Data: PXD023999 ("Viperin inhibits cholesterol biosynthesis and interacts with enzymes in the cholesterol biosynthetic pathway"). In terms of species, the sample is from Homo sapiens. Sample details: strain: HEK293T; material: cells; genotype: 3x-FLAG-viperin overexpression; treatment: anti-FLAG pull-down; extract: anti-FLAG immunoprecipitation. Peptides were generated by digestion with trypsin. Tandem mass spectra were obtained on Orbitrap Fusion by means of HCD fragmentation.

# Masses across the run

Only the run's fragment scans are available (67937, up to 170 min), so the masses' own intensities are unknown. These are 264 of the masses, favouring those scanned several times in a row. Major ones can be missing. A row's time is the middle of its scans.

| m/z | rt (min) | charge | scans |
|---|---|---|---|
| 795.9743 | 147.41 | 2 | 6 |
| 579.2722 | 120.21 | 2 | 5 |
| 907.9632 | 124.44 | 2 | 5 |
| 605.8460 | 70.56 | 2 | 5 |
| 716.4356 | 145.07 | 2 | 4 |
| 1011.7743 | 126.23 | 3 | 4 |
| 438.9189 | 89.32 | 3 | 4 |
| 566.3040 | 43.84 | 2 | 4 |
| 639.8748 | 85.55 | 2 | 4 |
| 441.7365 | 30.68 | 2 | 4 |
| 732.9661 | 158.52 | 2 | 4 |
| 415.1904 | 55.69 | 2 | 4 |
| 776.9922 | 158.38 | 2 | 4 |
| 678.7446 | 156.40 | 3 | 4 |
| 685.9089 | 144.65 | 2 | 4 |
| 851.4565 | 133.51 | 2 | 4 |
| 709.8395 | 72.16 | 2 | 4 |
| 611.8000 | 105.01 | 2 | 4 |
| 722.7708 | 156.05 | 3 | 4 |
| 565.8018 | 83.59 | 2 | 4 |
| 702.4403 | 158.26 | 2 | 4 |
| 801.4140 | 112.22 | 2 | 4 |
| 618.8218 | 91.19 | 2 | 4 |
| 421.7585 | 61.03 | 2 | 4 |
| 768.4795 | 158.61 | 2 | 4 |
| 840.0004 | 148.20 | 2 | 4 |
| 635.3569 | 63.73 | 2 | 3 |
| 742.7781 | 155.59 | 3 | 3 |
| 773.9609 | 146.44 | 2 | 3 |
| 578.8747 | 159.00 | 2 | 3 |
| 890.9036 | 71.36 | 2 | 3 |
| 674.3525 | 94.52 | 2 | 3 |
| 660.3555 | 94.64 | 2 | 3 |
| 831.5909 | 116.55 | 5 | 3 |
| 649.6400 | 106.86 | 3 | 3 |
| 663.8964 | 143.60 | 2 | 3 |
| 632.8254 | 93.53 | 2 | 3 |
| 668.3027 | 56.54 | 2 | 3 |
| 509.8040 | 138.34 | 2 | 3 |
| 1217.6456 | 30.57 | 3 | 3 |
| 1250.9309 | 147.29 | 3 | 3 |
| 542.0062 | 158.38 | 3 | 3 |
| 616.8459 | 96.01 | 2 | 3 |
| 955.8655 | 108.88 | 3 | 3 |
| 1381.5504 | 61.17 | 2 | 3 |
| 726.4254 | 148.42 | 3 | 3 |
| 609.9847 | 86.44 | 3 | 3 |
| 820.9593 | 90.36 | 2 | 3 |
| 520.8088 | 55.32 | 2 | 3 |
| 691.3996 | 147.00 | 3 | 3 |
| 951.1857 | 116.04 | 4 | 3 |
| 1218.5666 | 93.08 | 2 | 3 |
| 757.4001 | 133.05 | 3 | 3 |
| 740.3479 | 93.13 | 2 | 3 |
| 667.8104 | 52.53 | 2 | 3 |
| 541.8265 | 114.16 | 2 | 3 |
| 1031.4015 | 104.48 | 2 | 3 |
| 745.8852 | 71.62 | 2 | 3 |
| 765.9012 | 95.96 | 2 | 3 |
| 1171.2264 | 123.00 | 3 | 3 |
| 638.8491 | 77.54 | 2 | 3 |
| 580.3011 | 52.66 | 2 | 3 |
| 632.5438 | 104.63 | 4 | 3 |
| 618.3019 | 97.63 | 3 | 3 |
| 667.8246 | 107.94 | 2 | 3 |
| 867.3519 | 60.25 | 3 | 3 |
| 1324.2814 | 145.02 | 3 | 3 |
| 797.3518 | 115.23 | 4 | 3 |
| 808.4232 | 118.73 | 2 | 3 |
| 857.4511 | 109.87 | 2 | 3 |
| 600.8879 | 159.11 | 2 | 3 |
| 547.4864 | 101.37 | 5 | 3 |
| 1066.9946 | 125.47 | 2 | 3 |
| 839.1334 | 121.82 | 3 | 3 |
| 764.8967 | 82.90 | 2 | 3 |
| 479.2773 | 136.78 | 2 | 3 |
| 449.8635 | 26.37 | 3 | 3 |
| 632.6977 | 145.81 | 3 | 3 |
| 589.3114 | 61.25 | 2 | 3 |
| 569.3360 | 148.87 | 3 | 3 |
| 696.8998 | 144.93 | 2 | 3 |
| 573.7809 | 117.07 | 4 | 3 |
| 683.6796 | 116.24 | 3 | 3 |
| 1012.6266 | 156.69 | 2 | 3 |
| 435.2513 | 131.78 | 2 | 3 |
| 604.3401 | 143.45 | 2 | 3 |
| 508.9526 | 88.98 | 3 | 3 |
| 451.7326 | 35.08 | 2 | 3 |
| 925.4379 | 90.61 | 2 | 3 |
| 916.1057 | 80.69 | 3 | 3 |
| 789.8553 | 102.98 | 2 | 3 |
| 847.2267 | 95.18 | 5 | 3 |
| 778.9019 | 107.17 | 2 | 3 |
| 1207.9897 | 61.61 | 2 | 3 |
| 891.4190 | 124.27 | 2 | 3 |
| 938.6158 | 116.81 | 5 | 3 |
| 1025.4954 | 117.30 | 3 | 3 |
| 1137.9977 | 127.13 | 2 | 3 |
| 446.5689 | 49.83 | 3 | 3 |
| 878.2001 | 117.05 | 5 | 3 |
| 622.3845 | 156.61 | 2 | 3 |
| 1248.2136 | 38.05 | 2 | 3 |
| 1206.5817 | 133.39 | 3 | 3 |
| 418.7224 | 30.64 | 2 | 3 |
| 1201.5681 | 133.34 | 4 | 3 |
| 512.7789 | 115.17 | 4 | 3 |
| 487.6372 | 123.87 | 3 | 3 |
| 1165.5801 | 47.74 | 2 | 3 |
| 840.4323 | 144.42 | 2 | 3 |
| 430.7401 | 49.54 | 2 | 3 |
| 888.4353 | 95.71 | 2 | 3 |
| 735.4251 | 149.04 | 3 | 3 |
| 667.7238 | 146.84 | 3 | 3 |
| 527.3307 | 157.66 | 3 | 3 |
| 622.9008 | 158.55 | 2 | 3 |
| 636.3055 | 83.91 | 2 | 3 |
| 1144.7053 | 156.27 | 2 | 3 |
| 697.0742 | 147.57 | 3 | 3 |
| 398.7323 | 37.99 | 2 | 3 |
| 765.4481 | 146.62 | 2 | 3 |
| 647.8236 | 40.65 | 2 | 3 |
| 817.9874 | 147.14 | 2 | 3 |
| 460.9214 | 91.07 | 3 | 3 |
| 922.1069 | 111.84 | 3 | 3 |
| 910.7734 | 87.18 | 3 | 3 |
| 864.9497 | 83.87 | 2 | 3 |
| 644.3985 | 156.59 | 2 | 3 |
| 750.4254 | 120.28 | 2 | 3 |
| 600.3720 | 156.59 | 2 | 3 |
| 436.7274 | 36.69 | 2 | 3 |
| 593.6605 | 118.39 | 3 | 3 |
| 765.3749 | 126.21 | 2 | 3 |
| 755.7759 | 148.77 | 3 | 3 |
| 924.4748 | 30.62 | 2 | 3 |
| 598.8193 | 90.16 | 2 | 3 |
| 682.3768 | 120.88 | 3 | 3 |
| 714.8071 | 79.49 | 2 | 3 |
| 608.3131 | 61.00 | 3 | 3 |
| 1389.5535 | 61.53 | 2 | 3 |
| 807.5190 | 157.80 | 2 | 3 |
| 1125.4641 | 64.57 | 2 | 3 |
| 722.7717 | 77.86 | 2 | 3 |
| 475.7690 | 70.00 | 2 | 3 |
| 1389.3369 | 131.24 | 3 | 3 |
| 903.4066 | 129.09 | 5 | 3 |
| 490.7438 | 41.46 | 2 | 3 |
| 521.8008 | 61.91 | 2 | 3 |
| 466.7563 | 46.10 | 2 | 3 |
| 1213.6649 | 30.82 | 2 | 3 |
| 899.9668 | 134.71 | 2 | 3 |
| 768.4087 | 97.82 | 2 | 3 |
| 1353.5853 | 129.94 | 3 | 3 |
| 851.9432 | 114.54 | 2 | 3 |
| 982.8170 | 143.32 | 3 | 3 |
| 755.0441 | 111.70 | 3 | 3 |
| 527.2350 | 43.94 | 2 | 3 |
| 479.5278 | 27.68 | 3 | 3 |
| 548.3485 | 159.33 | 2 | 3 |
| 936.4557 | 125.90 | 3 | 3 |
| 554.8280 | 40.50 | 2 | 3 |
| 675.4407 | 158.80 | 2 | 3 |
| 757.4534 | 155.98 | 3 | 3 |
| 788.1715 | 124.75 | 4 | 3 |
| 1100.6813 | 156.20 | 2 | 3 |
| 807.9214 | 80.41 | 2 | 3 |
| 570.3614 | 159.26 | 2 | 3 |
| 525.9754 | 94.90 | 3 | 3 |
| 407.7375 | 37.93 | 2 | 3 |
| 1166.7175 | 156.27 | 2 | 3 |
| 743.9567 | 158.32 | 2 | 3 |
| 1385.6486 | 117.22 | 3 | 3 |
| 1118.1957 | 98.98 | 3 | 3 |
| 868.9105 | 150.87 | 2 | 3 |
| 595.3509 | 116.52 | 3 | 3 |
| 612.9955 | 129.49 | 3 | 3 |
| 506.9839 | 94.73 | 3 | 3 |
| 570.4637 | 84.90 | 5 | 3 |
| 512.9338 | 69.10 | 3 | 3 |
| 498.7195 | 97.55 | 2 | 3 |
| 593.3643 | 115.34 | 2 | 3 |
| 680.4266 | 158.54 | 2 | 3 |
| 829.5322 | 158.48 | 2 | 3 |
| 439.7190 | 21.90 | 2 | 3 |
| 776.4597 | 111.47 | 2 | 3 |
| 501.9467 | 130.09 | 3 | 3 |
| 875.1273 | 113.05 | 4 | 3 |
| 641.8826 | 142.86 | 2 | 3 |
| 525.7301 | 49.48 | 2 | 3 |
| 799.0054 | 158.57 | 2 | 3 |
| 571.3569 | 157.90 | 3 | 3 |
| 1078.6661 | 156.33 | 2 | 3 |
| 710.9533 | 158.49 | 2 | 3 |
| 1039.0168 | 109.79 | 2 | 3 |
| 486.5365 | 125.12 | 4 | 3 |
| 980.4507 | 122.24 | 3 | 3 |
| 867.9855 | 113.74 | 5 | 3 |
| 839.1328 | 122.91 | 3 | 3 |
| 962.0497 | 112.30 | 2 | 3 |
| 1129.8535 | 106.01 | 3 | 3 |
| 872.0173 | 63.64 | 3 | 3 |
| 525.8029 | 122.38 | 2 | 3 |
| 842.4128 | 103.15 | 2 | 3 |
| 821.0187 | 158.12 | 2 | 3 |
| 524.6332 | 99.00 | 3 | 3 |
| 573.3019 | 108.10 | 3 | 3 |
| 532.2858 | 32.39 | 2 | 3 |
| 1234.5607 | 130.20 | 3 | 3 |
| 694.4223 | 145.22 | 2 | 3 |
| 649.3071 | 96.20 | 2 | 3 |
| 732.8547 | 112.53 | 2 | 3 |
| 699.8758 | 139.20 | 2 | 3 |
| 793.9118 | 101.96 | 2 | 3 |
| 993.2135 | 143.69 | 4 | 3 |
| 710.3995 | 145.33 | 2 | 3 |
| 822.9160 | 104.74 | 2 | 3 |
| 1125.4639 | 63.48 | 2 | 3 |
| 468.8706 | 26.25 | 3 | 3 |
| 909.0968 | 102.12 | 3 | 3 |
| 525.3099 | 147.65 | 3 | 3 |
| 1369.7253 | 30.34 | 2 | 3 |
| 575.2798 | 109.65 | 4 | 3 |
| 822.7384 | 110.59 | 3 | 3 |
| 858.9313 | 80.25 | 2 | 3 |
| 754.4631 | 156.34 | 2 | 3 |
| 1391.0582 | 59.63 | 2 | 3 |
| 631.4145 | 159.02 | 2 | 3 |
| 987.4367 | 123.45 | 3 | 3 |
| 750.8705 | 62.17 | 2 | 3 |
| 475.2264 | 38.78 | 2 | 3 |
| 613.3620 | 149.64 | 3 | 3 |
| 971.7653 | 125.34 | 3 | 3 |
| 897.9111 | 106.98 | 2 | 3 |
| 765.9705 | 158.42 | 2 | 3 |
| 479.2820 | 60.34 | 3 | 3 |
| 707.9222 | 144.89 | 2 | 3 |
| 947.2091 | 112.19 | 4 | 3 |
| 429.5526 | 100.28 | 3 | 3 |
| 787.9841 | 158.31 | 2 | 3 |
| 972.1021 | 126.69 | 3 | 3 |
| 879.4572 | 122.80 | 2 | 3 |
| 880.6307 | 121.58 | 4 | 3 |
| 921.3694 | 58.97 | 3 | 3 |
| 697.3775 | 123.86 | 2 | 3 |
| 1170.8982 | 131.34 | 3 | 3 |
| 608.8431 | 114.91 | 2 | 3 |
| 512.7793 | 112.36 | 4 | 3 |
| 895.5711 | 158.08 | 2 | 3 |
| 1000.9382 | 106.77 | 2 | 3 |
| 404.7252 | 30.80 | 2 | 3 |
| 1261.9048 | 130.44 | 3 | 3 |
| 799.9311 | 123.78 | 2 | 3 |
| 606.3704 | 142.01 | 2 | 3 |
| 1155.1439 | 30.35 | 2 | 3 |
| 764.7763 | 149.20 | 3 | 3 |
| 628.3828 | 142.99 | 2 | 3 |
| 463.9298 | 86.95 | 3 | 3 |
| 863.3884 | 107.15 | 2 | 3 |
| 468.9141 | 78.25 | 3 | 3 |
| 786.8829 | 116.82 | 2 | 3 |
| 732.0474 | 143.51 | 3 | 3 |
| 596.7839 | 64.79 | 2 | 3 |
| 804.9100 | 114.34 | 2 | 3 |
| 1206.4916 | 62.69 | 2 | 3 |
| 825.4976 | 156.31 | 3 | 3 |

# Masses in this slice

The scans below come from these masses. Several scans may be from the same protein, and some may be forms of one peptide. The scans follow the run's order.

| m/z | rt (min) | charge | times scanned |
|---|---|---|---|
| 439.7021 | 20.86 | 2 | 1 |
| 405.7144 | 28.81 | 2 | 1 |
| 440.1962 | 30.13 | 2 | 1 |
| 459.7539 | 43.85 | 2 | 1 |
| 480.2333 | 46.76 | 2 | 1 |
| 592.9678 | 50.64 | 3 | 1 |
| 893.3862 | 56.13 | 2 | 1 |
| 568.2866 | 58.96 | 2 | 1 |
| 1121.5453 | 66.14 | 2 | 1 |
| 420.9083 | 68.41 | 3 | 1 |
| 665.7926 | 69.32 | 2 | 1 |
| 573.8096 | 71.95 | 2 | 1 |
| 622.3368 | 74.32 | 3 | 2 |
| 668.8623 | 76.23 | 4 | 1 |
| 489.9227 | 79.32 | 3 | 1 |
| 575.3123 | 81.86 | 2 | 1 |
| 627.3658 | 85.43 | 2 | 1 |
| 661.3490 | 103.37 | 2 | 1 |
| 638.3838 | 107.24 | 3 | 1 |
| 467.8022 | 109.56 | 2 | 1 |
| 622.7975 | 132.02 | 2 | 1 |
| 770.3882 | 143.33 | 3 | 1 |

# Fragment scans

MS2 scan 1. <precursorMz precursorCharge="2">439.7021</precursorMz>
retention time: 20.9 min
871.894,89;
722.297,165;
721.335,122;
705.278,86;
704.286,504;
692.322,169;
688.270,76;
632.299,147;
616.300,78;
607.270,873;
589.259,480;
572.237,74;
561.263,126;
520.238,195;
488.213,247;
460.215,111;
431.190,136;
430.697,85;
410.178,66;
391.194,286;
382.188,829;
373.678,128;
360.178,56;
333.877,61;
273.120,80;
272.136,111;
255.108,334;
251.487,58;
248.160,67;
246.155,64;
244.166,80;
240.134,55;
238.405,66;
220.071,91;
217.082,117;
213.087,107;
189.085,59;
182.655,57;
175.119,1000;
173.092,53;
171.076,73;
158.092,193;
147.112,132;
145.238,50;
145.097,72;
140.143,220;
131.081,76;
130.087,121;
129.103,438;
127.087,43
Peptide call: DRSETDR
Confidence: 0.99
Source protein: Probable ATP-dependent RNA helicase DDX17 (DDX17, Q92841)
Labelled peaks:
ion	m/z
y1	175.119
y3	391.194
y4	520.238
y5	607.270
y6^2	382.188
b2	272.136
b4	488.213
b5	589.259
b6	704.286
y1-NH3	158.092
y2-NH3	273.120
y6-NH3^2	373.678
b2-NH3	255.108
b5-NH3	572.237
a4	460.215
a5	561.263
precursor-H2O^2	430.697
precursor-NH3^2	431.190
int(SE)	217.082

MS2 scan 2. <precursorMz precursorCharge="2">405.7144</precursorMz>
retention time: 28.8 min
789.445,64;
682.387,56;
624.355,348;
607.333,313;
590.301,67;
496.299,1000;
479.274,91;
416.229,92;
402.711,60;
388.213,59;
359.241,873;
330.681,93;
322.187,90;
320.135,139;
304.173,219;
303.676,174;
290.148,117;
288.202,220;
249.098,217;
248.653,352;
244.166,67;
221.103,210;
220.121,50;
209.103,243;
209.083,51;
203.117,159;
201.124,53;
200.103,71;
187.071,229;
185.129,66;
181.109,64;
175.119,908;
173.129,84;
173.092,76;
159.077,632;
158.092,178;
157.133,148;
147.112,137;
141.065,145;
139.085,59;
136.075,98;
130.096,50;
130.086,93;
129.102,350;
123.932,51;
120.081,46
Peptide call: DAQHALR
Confidence: 0.99
Source protein: Replication factor C subunit 3 (RFC3, P40938)
Labelled peaks:
ion	m/z
y1	175.119
y2	288.202
y3	359.241
y4	496.299
y4^2	248.653
y5	624.355
b2	187.071
y1-NH3	158.092
y4-NH3	479.274
y5-NH3	607.333
y5-NH3^2	304.173
a2	159.077
int(AL-CO)	157.133
int(HA-CO)	181.109
int(AL)	185.129
int(AQ)	200.103
int(HA)	209.103
int(HAL)	322.187

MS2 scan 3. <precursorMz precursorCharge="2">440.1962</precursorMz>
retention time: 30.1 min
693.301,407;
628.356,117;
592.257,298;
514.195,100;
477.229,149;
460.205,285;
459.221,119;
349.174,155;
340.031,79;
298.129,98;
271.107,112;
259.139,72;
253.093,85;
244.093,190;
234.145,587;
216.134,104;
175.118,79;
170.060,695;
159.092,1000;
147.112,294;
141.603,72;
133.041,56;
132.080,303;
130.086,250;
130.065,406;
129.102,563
Peptide call: WTDQDSK
Confidence: 0.99
Labelled peaks:
ion	m/z
y1	147.112
y2	234.145
y3	349.174
y4	477.229
y5	592.257
y6	693.301
y1-H2O	129.102
y1-NH3	130.086
y2-H2O	216.134
y4-H2O	459.221
y4-NH3	460.205
b4-NH3	514.195
int(DQ)	244.093
immonium W	159.092

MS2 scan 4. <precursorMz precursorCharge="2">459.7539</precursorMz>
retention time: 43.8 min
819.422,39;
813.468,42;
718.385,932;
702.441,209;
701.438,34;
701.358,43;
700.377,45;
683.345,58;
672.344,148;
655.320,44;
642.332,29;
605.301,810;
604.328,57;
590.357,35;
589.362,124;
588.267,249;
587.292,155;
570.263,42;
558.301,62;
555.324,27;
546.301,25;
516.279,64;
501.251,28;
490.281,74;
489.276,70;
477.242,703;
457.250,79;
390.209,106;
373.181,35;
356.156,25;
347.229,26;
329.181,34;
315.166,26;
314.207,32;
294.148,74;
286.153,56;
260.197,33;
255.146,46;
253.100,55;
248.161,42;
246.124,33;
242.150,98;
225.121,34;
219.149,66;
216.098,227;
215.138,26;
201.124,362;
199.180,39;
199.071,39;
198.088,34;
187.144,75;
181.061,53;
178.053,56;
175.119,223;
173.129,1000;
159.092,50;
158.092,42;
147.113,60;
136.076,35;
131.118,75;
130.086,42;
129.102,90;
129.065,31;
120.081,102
Peptide call: SLLQSSQR
Confidence: 0.99
Source protein: Aspartate--tRNA ligase, mitochondrial (DARS2, Q6PI48)
Labelled peaks:
ion	m/z
y1	175.119
y3	390.209
y4	477.242
y5	605.301
y6	718.385
b2	201.124
b3	314.207
y1-NH3	158.092
y2-NH3	286.153
y3-NH3	373.181
y5-H2O	587.292
y5-H2O^2	294.148
y6-H2O	700.377
y6-NH3	701.358
a2	173.129
int(QS-H2O)	198.088
int(QS)	216.098
int(LQ)	242.150
int(LQS)	329.181

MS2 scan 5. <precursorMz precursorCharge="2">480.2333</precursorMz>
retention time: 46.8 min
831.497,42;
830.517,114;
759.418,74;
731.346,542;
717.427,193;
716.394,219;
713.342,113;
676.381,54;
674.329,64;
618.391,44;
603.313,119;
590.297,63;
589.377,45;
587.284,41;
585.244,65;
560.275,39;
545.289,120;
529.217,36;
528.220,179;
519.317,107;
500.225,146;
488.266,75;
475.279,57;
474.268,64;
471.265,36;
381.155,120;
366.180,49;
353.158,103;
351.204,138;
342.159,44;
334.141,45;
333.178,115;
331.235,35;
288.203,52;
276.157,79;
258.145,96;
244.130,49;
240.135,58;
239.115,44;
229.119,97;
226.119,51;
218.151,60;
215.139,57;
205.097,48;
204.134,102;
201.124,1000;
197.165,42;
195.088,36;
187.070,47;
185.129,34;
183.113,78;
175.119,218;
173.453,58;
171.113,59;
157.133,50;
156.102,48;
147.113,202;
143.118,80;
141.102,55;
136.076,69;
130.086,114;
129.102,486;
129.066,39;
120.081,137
Peptide call: DLGEGHFGK
Confidence: 0.99
Source protein: Tyrosine-protein kinase JAK1 (JAK1, P23458) (or a close relative)
Labelled peaks:
ion	m/z
y1	147.113
y2	204.134
y3	351.204
y4	488.266
y5	545.289
y6	674.329
y7	731.346
y7^2	366.180
b2	229.119
y1-H2O	129.102
y1-NH3	130.086
y7-H2O	713.342
a2	201.124
a3	258.145
int(LG-CO)	143.118
int(LG)	171.113
int(GE)	187.070
int(GH)	195.088
int(FG)	205.097
int(GHF)	342.159
int(GEGH)	381.155
immonium F	120.081

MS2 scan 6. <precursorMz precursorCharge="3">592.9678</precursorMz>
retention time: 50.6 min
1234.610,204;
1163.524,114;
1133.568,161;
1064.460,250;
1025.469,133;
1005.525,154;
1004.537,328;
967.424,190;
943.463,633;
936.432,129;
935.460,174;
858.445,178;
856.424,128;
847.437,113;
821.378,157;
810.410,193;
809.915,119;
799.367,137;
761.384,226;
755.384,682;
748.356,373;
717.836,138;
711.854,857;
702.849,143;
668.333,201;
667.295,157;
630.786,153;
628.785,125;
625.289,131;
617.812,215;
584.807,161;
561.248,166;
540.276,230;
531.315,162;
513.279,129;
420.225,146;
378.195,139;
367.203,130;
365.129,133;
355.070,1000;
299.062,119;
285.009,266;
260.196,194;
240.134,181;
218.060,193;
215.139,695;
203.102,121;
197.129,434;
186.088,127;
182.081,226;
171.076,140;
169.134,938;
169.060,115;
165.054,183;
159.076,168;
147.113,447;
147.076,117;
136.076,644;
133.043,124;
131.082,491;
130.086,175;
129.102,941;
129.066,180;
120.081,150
Peptide call: SAPVSTTETEDKGDVIK
Confidence: 0.99
Source protein: Intermembrane lipid transfer protein VPS13A (VPS13A, Q96RL7)
Labelled peaks:
ion	m/z
y1	147.113
y2	260.196
y5	531.315
y9	1004.537
y10	1133.568
y11	1234.610
y11^2	617.812
y12^2	668.333
y13^2	711.854
y14^2	761.384
y15^2	809.915
y15^3	540.276
b2	159.076
y1-H2O	129.102
y1-NH3	130.086
y13-H2O^2	702.849
a2	131.082
y15^2 M+1	810.410

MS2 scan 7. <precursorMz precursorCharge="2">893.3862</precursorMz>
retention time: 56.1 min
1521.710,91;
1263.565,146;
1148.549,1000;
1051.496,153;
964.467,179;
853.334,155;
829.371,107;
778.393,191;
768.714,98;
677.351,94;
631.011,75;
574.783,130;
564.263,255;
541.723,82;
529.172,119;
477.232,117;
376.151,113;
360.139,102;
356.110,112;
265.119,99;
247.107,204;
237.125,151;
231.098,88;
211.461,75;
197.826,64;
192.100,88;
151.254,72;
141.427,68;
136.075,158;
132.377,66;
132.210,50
Peptide call: YTEEDPSGETLSSENK
Confidence: 0.99
Source protein: DNA excision repair protein ERCC-6-like (ERCC6L, Q2NKX8)
Labelled peaks:
ion	m/z
y4	477.232
y5	564.263
y6	677.351
y7	778.393
y9	964.467
y10	1051.496
y11	1148.549
y11^2	574.783
y12	1263.565
b2	265.119
b2-H2O	247.107
b3-H2O	376.151
a2	237.125
int(TE)	231.098
int(TEE)	360.139
immonium Y	136.075

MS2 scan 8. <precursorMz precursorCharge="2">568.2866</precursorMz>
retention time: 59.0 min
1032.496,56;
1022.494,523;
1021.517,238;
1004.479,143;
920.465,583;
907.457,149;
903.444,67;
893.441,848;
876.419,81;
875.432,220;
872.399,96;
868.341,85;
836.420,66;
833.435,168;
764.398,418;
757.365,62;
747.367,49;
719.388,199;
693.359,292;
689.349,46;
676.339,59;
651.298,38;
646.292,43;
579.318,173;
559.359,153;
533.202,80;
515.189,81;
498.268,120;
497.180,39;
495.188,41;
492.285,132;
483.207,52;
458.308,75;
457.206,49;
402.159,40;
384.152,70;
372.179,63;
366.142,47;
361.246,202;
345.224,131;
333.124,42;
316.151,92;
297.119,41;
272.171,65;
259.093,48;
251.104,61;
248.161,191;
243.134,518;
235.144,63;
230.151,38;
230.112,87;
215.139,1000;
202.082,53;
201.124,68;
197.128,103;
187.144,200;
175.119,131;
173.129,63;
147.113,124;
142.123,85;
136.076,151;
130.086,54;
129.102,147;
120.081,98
Peptide call: LEEANSMLTK
Confidence: 0.99
Source protein: Rho-associated protein kinase 1 (ROCK1, Q13464)
Labelled peaks:
ion	m/z
y1	147.113
y2	248.161
y3	361.246
y4	492.285
y5	579.318
y6	693.359
y7	764.398
y8	893.441
b2	243.134
b3	372.179
y1-H2O	129.102
y1-NH3	130.086
y2-H2O	230.151
y6-NH3	676.339
y7-NH3	747.367
y8-H2O	875.432
y8-NH3	876.419
y9-H2O	1004.479
a2	215.139
int(NS)	202.082
int(EE)	259.093
int(NSM)	333.124

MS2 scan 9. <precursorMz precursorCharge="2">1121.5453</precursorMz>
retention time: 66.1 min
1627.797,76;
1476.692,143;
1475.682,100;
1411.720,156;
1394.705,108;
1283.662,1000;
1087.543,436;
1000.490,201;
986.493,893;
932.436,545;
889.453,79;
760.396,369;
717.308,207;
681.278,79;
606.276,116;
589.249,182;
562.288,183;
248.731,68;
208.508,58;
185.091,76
Peptide call: LEPSTSTDQPVTPEPTSQATR
Confidence: 0.90
Source protein: Mediator of DNA damage checkpoint protein 1 (MDC1, Q14676)
Labelled peaks:
ion	m/z
y7	760.396
y9	986.493
y10	1087.543
y12	1283.662
y13	1411.720
y15	1627.797
y19^2	1000.490
y13-NH3	1394.705
int(PS)	185.091
int(PSTSTD)	589.249

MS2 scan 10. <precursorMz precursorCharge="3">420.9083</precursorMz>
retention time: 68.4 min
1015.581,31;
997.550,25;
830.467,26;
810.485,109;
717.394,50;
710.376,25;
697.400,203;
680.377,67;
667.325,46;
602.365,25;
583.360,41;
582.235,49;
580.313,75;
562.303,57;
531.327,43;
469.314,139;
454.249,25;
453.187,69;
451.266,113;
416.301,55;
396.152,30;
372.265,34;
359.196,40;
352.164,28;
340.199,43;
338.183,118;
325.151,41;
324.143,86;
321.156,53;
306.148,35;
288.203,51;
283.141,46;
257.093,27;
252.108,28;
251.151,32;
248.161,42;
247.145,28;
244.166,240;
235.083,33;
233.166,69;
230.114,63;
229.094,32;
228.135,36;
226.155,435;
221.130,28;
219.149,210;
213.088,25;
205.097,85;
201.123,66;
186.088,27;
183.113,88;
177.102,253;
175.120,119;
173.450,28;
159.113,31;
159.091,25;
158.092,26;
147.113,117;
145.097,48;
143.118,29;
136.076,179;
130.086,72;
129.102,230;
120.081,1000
Peptide call: VFGFINNPKPK
Confidence: 0.99
Source protein: Torsin-1A (TOR1A, O14656)
Labelled peaks:
ion	m/z
y1	147.113
y2	244.166
y3	372.265
y4	469.314
y5	583.360
y6	697.400
y7	810.485
b2	247.145
y1-H2O	129.102
y1-NH3	130.086
y2-H2O	226.155
y6-NH3	680.377
y9-NH3	997.550
a2	219.149
int(FG-CO)	177.102
int(FG)	205.097
int(IN)	228.135
int(NN)	229.094
int(NPK)	340.199
int(FGF)	352.164
immonium F	120.081

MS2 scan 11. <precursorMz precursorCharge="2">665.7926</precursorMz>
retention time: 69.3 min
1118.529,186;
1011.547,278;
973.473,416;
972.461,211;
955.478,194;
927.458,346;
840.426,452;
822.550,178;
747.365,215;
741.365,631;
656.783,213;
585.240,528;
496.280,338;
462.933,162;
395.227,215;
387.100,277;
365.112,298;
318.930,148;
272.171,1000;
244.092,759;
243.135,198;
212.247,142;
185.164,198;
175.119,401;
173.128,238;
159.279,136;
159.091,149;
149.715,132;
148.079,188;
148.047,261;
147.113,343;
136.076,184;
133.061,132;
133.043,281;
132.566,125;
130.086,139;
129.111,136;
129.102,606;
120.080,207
Peptide call: QDC[+57.0215]SVNMTTFK
Confidence: 0.99
Source protein: Intermembrane lipid transfer protein VPS13A (VPS13A, Q96RL7)
Labelled peaks:
ion	m/z
y1	147.113
y3	395.227
y4	496.280
y6	741.365
y7	840.426
y8	927.458
b2	244.092
y1-H2O	129.102
y1-NH3	130.086
b3-NH3	387.100
precursor-H2O^2	656.783
immonium F	120.080
immonium C(cam)	133.043

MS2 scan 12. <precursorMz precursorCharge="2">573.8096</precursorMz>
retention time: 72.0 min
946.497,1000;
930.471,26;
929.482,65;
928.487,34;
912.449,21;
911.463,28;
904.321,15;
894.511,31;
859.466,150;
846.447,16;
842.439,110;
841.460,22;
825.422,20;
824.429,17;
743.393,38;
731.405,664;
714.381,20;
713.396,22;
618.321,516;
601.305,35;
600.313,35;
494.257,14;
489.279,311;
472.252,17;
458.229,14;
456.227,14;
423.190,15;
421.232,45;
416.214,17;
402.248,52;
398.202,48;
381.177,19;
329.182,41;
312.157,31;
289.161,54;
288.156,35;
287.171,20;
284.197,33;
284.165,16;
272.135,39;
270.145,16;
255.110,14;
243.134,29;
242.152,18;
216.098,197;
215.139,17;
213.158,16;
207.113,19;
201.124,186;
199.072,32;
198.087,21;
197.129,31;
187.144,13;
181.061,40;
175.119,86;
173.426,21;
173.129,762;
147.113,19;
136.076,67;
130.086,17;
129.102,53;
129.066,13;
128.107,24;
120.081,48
Peptide call: SISQLESLNR
Confidence: 0.99
Source protein: Rho-associated protein kinase 1 (ROCK1, Q13464)
Labelled peaks:
ion	m/z
y1	175.119
y2	289.161
y3	402.248
y4	489.279
y5	618.321
y6	731.405
y7	859.466
y8	946.497
b2	201.124
b3	288.156
b4	416.214
y2-NH3	272.135
y4-NH3	472.252
y5-H2O	600.313
y6-H2O	713.396
y6-NH3	714.381
y7-H2O	841.460
y7-NH3	842.439
y7-H2O^2	421.232
y8-H2O	928.487
b3-H2O	270.145
b4-H2O	398.202
a2	173.129
int(SQ-H2O)	198.087
int(LE-CO)	215.139
int(SQ)	216.098
int(QL)	242.152
int(LE)	243.134
int(ISQ)	329.182

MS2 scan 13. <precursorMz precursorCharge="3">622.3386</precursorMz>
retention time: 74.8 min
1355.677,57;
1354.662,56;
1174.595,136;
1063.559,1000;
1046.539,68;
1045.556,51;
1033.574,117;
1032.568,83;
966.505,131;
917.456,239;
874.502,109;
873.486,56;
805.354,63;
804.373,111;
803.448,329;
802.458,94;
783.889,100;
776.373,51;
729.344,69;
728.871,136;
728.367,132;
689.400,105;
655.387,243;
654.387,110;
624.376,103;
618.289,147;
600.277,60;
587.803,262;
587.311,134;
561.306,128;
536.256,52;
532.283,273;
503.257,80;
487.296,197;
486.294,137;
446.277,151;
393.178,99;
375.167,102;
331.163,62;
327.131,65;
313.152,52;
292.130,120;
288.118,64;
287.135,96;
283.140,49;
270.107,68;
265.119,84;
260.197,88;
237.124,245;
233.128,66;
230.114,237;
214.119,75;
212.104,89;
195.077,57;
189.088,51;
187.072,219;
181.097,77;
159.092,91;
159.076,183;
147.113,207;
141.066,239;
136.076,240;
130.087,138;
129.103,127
Peptide call: not identified

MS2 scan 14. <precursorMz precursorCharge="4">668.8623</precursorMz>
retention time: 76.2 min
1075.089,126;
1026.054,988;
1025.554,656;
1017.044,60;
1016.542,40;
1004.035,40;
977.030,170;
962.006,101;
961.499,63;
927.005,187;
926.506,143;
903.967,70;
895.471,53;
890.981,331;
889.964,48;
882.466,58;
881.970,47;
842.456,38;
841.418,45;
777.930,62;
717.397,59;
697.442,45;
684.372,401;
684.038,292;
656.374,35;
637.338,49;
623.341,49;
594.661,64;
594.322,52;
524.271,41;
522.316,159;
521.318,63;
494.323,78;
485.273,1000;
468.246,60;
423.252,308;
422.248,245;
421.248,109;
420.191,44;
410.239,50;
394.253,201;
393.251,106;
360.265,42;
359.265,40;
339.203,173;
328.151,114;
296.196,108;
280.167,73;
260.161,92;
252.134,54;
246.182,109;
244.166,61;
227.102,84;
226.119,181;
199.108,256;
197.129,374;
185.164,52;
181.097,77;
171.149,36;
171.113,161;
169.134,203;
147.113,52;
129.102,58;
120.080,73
Peptide call: TPEPVVPTAPELRPSTSTDRPVTPK
Confidence: 0.99
Source protein: Mediator of DNA damage checkpoint protein 1 (MDC1, Q14676)
Labelled peaks:
ion	m/z
y1	147.113
y2	244.166
y6	697.442
y14^2	777.930
y15^2	842.456
y16^2	890.981
y16^3	594.322
y17^2	926.506
y18^2	977.030
y19^2	1025.554
y19^3	684.038
y20^2	1075.089
b2	199.108
b3	328.151
b5	524.271
b6	623.341
y1-H2O	129.102
y16-H2O^2	881.970
y16-NH3^2	882.466
y19-H2O^2	1016.542
y19-NH3^2	1017.044
b2-H2O	181.097
a2	171.113
int(PVV)	296.196
int(PVVP)	393.251
y16^3 M+1	594.661
y19^3 M+1	684.372
y17^2 M+1	927.005
y19^2 M+1	1026.054

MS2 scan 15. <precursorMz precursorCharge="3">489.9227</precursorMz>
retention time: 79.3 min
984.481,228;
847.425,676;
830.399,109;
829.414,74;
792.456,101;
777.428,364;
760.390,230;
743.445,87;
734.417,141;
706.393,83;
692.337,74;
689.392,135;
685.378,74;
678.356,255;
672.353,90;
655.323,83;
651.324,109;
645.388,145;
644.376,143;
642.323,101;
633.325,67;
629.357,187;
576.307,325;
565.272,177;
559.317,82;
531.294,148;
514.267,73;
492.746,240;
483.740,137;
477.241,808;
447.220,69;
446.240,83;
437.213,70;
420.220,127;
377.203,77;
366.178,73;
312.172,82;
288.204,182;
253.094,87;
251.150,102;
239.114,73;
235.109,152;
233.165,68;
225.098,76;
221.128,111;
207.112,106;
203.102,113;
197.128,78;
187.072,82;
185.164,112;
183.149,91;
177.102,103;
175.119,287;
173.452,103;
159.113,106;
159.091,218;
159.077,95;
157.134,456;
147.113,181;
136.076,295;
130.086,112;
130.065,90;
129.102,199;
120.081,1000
Peptide call: ALDAIHSMGFIHR
Confidence: 0.99
Source protein: Rho-associated protein kinase 1 (ROCK1, Q13464)
Labelled peaks:
ion	m/z
y1	175.119
y2	312.172
y5	629.357
y6	760.390
y7	847.425
y8	984.481
y8^2	492.746
y11^2	642.323
y7-H2O	829.414
y7-NH3	830.399
y8-H2O^2	483.740
y11-H2O^2	633.325
a2	157.134
int(DAIH)	437.213
immonium F	120.081

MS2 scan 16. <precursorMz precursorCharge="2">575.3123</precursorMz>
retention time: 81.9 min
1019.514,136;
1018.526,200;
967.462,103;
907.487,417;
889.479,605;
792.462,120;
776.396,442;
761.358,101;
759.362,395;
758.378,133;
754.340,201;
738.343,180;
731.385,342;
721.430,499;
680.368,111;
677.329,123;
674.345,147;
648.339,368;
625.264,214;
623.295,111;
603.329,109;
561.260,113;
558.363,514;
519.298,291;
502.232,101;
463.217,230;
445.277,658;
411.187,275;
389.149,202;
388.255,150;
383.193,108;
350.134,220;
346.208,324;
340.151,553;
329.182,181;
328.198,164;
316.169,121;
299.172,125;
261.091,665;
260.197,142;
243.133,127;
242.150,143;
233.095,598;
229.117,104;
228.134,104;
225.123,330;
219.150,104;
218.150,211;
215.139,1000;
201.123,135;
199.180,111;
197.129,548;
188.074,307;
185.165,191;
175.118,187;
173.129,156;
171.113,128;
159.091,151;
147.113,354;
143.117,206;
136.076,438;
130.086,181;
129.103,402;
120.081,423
Peptide call: EIDAYIVQAK
Confidence: 0.99
Source protein: Receptor expression-enhancing protein 4 (REEP4, Q9H6H4)
Labelled peaks:
ion	m/z
y1	147.113
y2	218.150
y3	346.208
y4	445.277
y5	558.363
y6	721.430
y7	792.462
y8	907.487
b2	243.133
y1-H2O	129.103
y1-NH3	130.086
y2-NH3	201.123
y3-H2O	328.198
y3-NH3	329.182
y8-H2O	889.479
b2-H2O	225.123
b3-H2O	340.151
b4-H2O	411.187
a2	215.139
int(VQ)	228.134
int(ID)	229.117
int(VQA)	299.172
int(DAY)	350.134
int(IDAY)	463.217
immonium Y	136.076
Probably co-isolated: MELQEMQLK [z=2] - y2 260.197, b2 261.091, y3 388.255, b4 502.232, y4 519.298, y5 648.339, y6 776.396, y8 1018.526

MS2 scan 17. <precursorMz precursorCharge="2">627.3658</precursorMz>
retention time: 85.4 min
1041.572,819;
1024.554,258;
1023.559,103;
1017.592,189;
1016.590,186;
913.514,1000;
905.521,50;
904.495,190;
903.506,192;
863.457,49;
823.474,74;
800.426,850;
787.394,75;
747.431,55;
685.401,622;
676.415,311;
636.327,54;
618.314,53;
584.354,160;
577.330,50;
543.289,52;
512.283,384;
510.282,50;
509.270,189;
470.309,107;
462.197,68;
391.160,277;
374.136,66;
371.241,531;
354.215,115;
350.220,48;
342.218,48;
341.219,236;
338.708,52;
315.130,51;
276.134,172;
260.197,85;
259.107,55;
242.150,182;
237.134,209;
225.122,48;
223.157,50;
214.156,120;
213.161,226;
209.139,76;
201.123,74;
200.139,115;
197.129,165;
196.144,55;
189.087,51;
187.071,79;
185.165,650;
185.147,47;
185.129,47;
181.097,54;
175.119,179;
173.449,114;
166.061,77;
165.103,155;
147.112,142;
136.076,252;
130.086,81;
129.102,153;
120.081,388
Peptide call: VIQLDTNVPVR
Confidence: 0.99
Source protein: Intermembrane lipid transfer protein VPS13A (VPS13A, Q96RL7)
Labelled peaks:
ion	m/z
y1	175.119
y3	371.241
y4	470.309
y5	584.354
y6	685.401
y7	800.426
y8	913.514
y9	1041.572
b2	213.161
b3	341.219
y3-NH3	354.215
y9-H2O	1023.559
y9-H2O^2	512.283
a2	185.165
int(VP)	197.129
int(IQ-CO)	214.156
int(IQ)	242.150

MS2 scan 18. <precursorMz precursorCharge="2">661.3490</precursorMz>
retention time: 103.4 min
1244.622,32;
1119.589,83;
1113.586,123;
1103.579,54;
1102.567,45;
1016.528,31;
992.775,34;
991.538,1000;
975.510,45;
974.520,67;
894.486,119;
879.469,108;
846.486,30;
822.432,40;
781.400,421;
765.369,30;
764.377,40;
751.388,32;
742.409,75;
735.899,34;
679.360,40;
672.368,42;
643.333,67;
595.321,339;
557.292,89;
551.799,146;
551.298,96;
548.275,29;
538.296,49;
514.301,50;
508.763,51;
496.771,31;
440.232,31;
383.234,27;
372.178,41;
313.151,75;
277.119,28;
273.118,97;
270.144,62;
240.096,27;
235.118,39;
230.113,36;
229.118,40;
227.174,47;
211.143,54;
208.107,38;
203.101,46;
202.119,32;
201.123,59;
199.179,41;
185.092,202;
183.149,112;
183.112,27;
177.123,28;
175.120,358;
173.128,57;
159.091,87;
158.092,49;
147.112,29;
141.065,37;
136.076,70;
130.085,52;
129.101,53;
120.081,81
Peptide call: TTQPIWGSLYR
Confidence: 0.99
Source protein: Aspartate--tRNA ligase, mitochondrial (DARS2, Q6PI48)
Labelled peaks:
ion	m/z
y1	175.120
y4	538.296
y5	595.321
y6	781.400
y7	894.486
y8	991.538
y9	1119.589
b2	203.101
y1-NH3	158.092
y6-NH3	764.377
y8-NH3	974.520
y9-NH3	1102.567
y9-H2O^2	551.298
b2-H2O	185.092
b3-H2O	313.151
int(SL-CO)	173.128
int(SL-H2O)	183.112
int(PI-CO)	183.149
int(SL)	201.123
int(TQ-CO)	202.119
int(PI)	211.143
int(TQ)	230.113
immonium Y	136.076
immonium W	159.091
y9-NH3 M+1	1103.579

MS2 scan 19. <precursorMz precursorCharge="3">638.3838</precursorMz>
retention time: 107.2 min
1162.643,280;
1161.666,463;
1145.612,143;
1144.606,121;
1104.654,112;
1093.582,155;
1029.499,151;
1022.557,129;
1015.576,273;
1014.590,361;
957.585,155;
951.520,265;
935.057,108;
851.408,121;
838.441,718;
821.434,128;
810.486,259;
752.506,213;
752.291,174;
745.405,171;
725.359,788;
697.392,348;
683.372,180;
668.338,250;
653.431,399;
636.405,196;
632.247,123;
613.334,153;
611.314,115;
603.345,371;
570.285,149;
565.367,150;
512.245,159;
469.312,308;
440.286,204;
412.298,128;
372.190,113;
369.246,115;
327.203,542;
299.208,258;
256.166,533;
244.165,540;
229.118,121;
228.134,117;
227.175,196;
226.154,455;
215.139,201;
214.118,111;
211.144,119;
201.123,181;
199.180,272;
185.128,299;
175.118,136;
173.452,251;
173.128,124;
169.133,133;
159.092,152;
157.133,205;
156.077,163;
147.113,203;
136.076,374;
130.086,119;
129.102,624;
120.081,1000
Relative to scan 10, this peptide measures about 652.43 Da heavier. Recurring here: that scan's y1, y2, y4, y6 and y7.
Peptide call: KIILNAVFGFINNPKPK
Confidence: 0.99
Source protein: Torsin-1A (TOR1A, O14656)
Labelled peaks:
ion	m/z
y1	147.113
y2	244.165
y4	469.312
y6	697.392
y7	810.486
y9	1014.590
b6	653.431
b7	752.506
y1-H2O	129.102
y1-NH3	130.086
y2-H2O	226.154
y10-NH3	1144.606
b3-H2O^2	169.133
b5-NH3	565.367
b6-NH3	636.405
immonium F	120.081
y10-NH3 M+1	1145.612

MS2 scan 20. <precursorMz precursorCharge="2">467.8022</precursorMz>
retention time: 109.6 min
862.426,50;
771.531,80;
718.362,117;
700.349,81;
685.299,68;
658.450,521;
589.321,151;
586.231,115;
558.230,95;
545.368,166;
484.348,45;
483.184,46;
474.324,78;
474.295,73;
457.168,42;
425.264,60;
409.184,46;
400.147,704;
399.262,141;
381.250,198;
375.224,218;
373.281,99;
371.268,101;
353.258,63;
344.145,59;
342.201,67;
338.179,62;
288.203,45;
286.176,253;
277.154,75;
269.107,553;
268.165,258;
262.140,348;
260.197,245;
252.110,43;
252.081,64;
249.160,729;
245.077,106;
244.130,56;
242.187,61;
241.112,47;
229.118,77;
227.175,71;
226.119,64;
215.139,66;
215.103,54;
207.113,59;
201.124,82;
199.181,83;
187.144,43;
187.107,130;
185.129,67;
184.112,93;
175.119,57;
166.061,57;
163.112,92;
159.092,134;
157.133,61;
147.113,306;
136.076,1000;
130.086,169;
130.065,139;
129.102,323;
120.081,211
Peptide call: YILATLLK
Confidence: 0.99
Source protein: Aspartate--tRNA ligase, mitochondrial (DARS2, Q6PI48)
Labelled peaks:
ion	m/z
y1	147.113
y2	260.197
y3	373.281
y4	474.324
y5	545.368
y6	658.450
y7	771.531
b2	277.154
y1-H2O	129.102
y1-NH3	130.086
y2-H2O	242.187
a2	249.160
int(LAT-H2O)	268.165
int(LAT)	286.176
int(ILAT)	399.262
immonium Y	136.076
Probably co-isolated: MHMWVEDVLDK [z=3] - y2 262.140, b2 269.107, y3 375.224, b3 400.147, y4 474.295, y5 589.321, b5 685.299, y6 718.362

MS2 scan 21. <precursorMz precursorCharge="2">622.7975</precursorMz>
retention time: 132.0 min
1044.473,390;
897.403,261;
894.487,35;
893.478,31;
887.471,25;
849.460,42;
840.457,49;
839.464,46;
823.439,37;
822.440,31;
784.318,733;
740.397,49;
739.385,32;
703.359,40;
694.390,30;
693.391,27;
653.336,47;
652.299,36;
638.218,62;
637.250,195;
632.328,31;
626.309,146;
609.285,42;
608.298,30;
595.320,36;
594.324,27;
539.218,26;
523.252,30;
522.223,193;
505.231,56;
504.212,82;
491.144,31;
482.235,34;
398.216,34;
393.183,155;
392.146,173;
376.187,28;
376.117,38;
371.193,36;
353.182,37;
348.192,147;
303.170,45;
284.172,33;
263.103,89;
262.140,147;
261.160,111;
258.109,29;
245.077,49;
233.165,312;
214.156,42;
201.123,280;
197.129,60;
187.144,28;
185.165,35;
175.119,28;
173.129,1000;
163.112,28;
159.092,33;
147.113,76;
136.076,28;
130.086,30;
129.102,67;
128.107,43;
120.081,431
Peptide call: SIFIFDEMDK
Confidence: 0.98
Source protein: Torsin-1A (TOR1A, O14656) (or a close relative)
Labelled peaks:
ion	m/z
y1	147.113
y2	262.140
y3	393.183
y4	522.223
y5	637.250
y6	784.318
y7	897.403
y8	1044.473
b2	201.123
b3	348.192
y1-H2O	129.102
y1-NH3	130.086
y4-H2O	504.212
a2	173.129
int(IF-CO)	233.165
int(DE)	245.077
int(IF)	261.160
int(FD)	263.103
int(DEM)	376.117
int(IFD)	376.187
int(FDE)	392.146
int(DEMD)	491.144
int(IFDE)	505.231
int(FIFD)	523.252
immonium F	120.081

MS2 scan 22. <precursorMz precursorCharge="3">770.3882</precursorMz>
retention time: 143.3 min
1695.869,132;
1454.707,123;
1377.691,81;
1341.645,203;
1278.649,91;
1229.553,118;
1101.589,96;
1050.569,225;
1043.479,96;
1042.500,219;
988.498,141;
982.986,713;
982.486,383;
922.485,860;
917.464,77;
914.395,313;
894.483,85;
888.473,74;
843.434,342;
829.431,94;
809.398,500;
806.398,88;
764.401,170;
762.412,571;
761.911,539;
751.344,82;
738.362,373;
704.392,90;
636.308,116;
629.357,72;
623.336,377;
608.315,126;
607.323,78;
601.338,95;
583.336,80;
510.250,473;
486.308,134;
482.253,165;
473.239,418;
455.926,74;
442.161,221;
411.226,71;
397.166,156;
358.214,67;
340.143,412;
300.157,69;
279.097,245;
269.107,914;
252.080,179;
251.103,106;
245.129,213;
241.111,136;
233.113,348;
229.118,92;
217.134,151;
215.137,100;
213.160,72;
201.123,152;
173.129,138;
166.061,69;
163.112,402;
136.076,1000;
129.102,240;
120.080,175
Peptide call: MHAGLIDAIKPFLDYYDLVD
Confidence: 0.99
Source protein: Torsin-1A (TOR1A, O14656)
Labelled peaks:
ion	m/z
y2	233.113
b2	269.107
b3	340.143
b4	397.166
b5	510.250
b6	623.336
b7	738.362
b8	809.398
b9	922.485
b10	1050.569
b13^2	704.392
b14^2	761.911
b15^2	843.434
b17^2	982.486
a2	241.111
a5	482.253
a9	894.483
int(ID-CO)	201.123
int(LV)	213.160
int(PF-CO)	217.134
int(ID)	229.118
int(PF)	245.129
int(DY-CO)	251.103
int(DY)	279.097
int(IDA)	300.157
int(PFL)	358.214
int(DYY)	442.161
int(PFLD)	473.239
int(IKPF)	486.308
immonium F	120.080
immonium Y	136.076
b14^2 M+1	762.412
b17^2 M+1	982.986

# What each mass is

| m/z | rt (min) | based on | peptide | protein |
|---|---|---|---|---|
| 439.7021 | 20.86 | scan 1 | DRSETDR | DDX17 |
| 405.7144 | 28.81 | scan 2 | DAQHALR | RFC3 |
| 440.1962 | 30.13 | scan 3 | WTDQDSK | - |
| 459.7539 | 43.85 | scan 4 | SLLQSSQR | DARS2 |
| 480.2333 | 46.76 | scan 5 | DLGEGHFGK | JAK1 (or a close relative) |
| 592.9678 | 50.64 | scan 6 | SAPVSTTETEDKGDVIK | VPS13A |
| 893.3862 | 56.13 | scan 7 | YTEEDPSGETLSSENK | ERCC6L |
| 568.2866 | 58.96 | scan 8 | LEEANSMLTK | ROCK1 |
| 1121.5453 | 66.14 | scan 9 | LEPSTSTDQPVTPEPTSQATR | MDC1 |
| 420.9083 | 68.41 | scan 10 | VFGFINNPKPK | TOR1A |
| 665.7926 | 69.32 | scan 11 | QDC[+57.0215]SVNMTTFK | VPS13A |
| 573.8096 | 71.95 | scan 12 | SISQLESLNR | ROCK1 |
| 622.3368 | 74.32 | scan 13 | unknown | - |
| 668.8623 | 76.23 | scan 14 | TPEPVVPTAPELRPSTSTDRPVTPK | MDC1 |
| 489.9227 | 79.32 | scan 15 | ALDAIHSMGFIHR | ROCK1 |
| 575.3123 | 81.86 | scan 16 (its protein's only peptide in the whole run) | EIDAYIVQAK | REEP4 (rests on one peptide) |
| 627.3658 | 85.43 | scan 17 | VIQLDTNVPVR | VPS13A |
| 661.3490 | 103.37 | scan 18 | TTQPIWGSLYR | DARS2 |
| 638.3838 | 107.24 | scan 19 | KIILNAVFGFINNPKPK | TOR1A |
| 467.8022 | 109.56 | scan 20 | YILATLLK | DARS2 |
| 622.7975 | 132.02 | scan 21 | SIFIFDEMDK | TOR1A (or a close relative) |
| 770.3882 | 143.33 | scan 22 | MHAGLIDAIKPFLDYYDLVD | TOR1A |

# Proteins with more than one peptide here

- Scans 4, 18 and 20: 3 peptides of Aspartate--tRNA ligase, mitochondrial (DARS2, Q6PI48). These scans cover residues 21-39 and 551-558 of its 645 residues.
- Scans 6, 11 and 17: 3 peptides of Intermembrane lipid transfer protein VPS13A (VPS13A, Q96RL7). These scans cover residues 872-882, 1021-1037 and 2594-2604 of its 3174 residues.
- Scans 8, 12 and 15: 3 peptides of Rho-associated protein kinase 1 (ROCK1, Q13464). These scans cover residues 185-197, 574-583 and 941-950 of its 1354 residues.
- Scans 9 and 14: 2 peptides of Mediator of DNA damage checkpoint protein 1 (MDC1, Q14676). These scans cover residues 1280-1304 and 1414-1434 of its 2089 residues.
- Scans 10, 19, 21 and 22: 4 peptides of Torsin-1A (TOR1A, O14656). These scans cover residues 77-93 and 165-194 of its 332 residues. 1 of the peptides could also come from a close relative.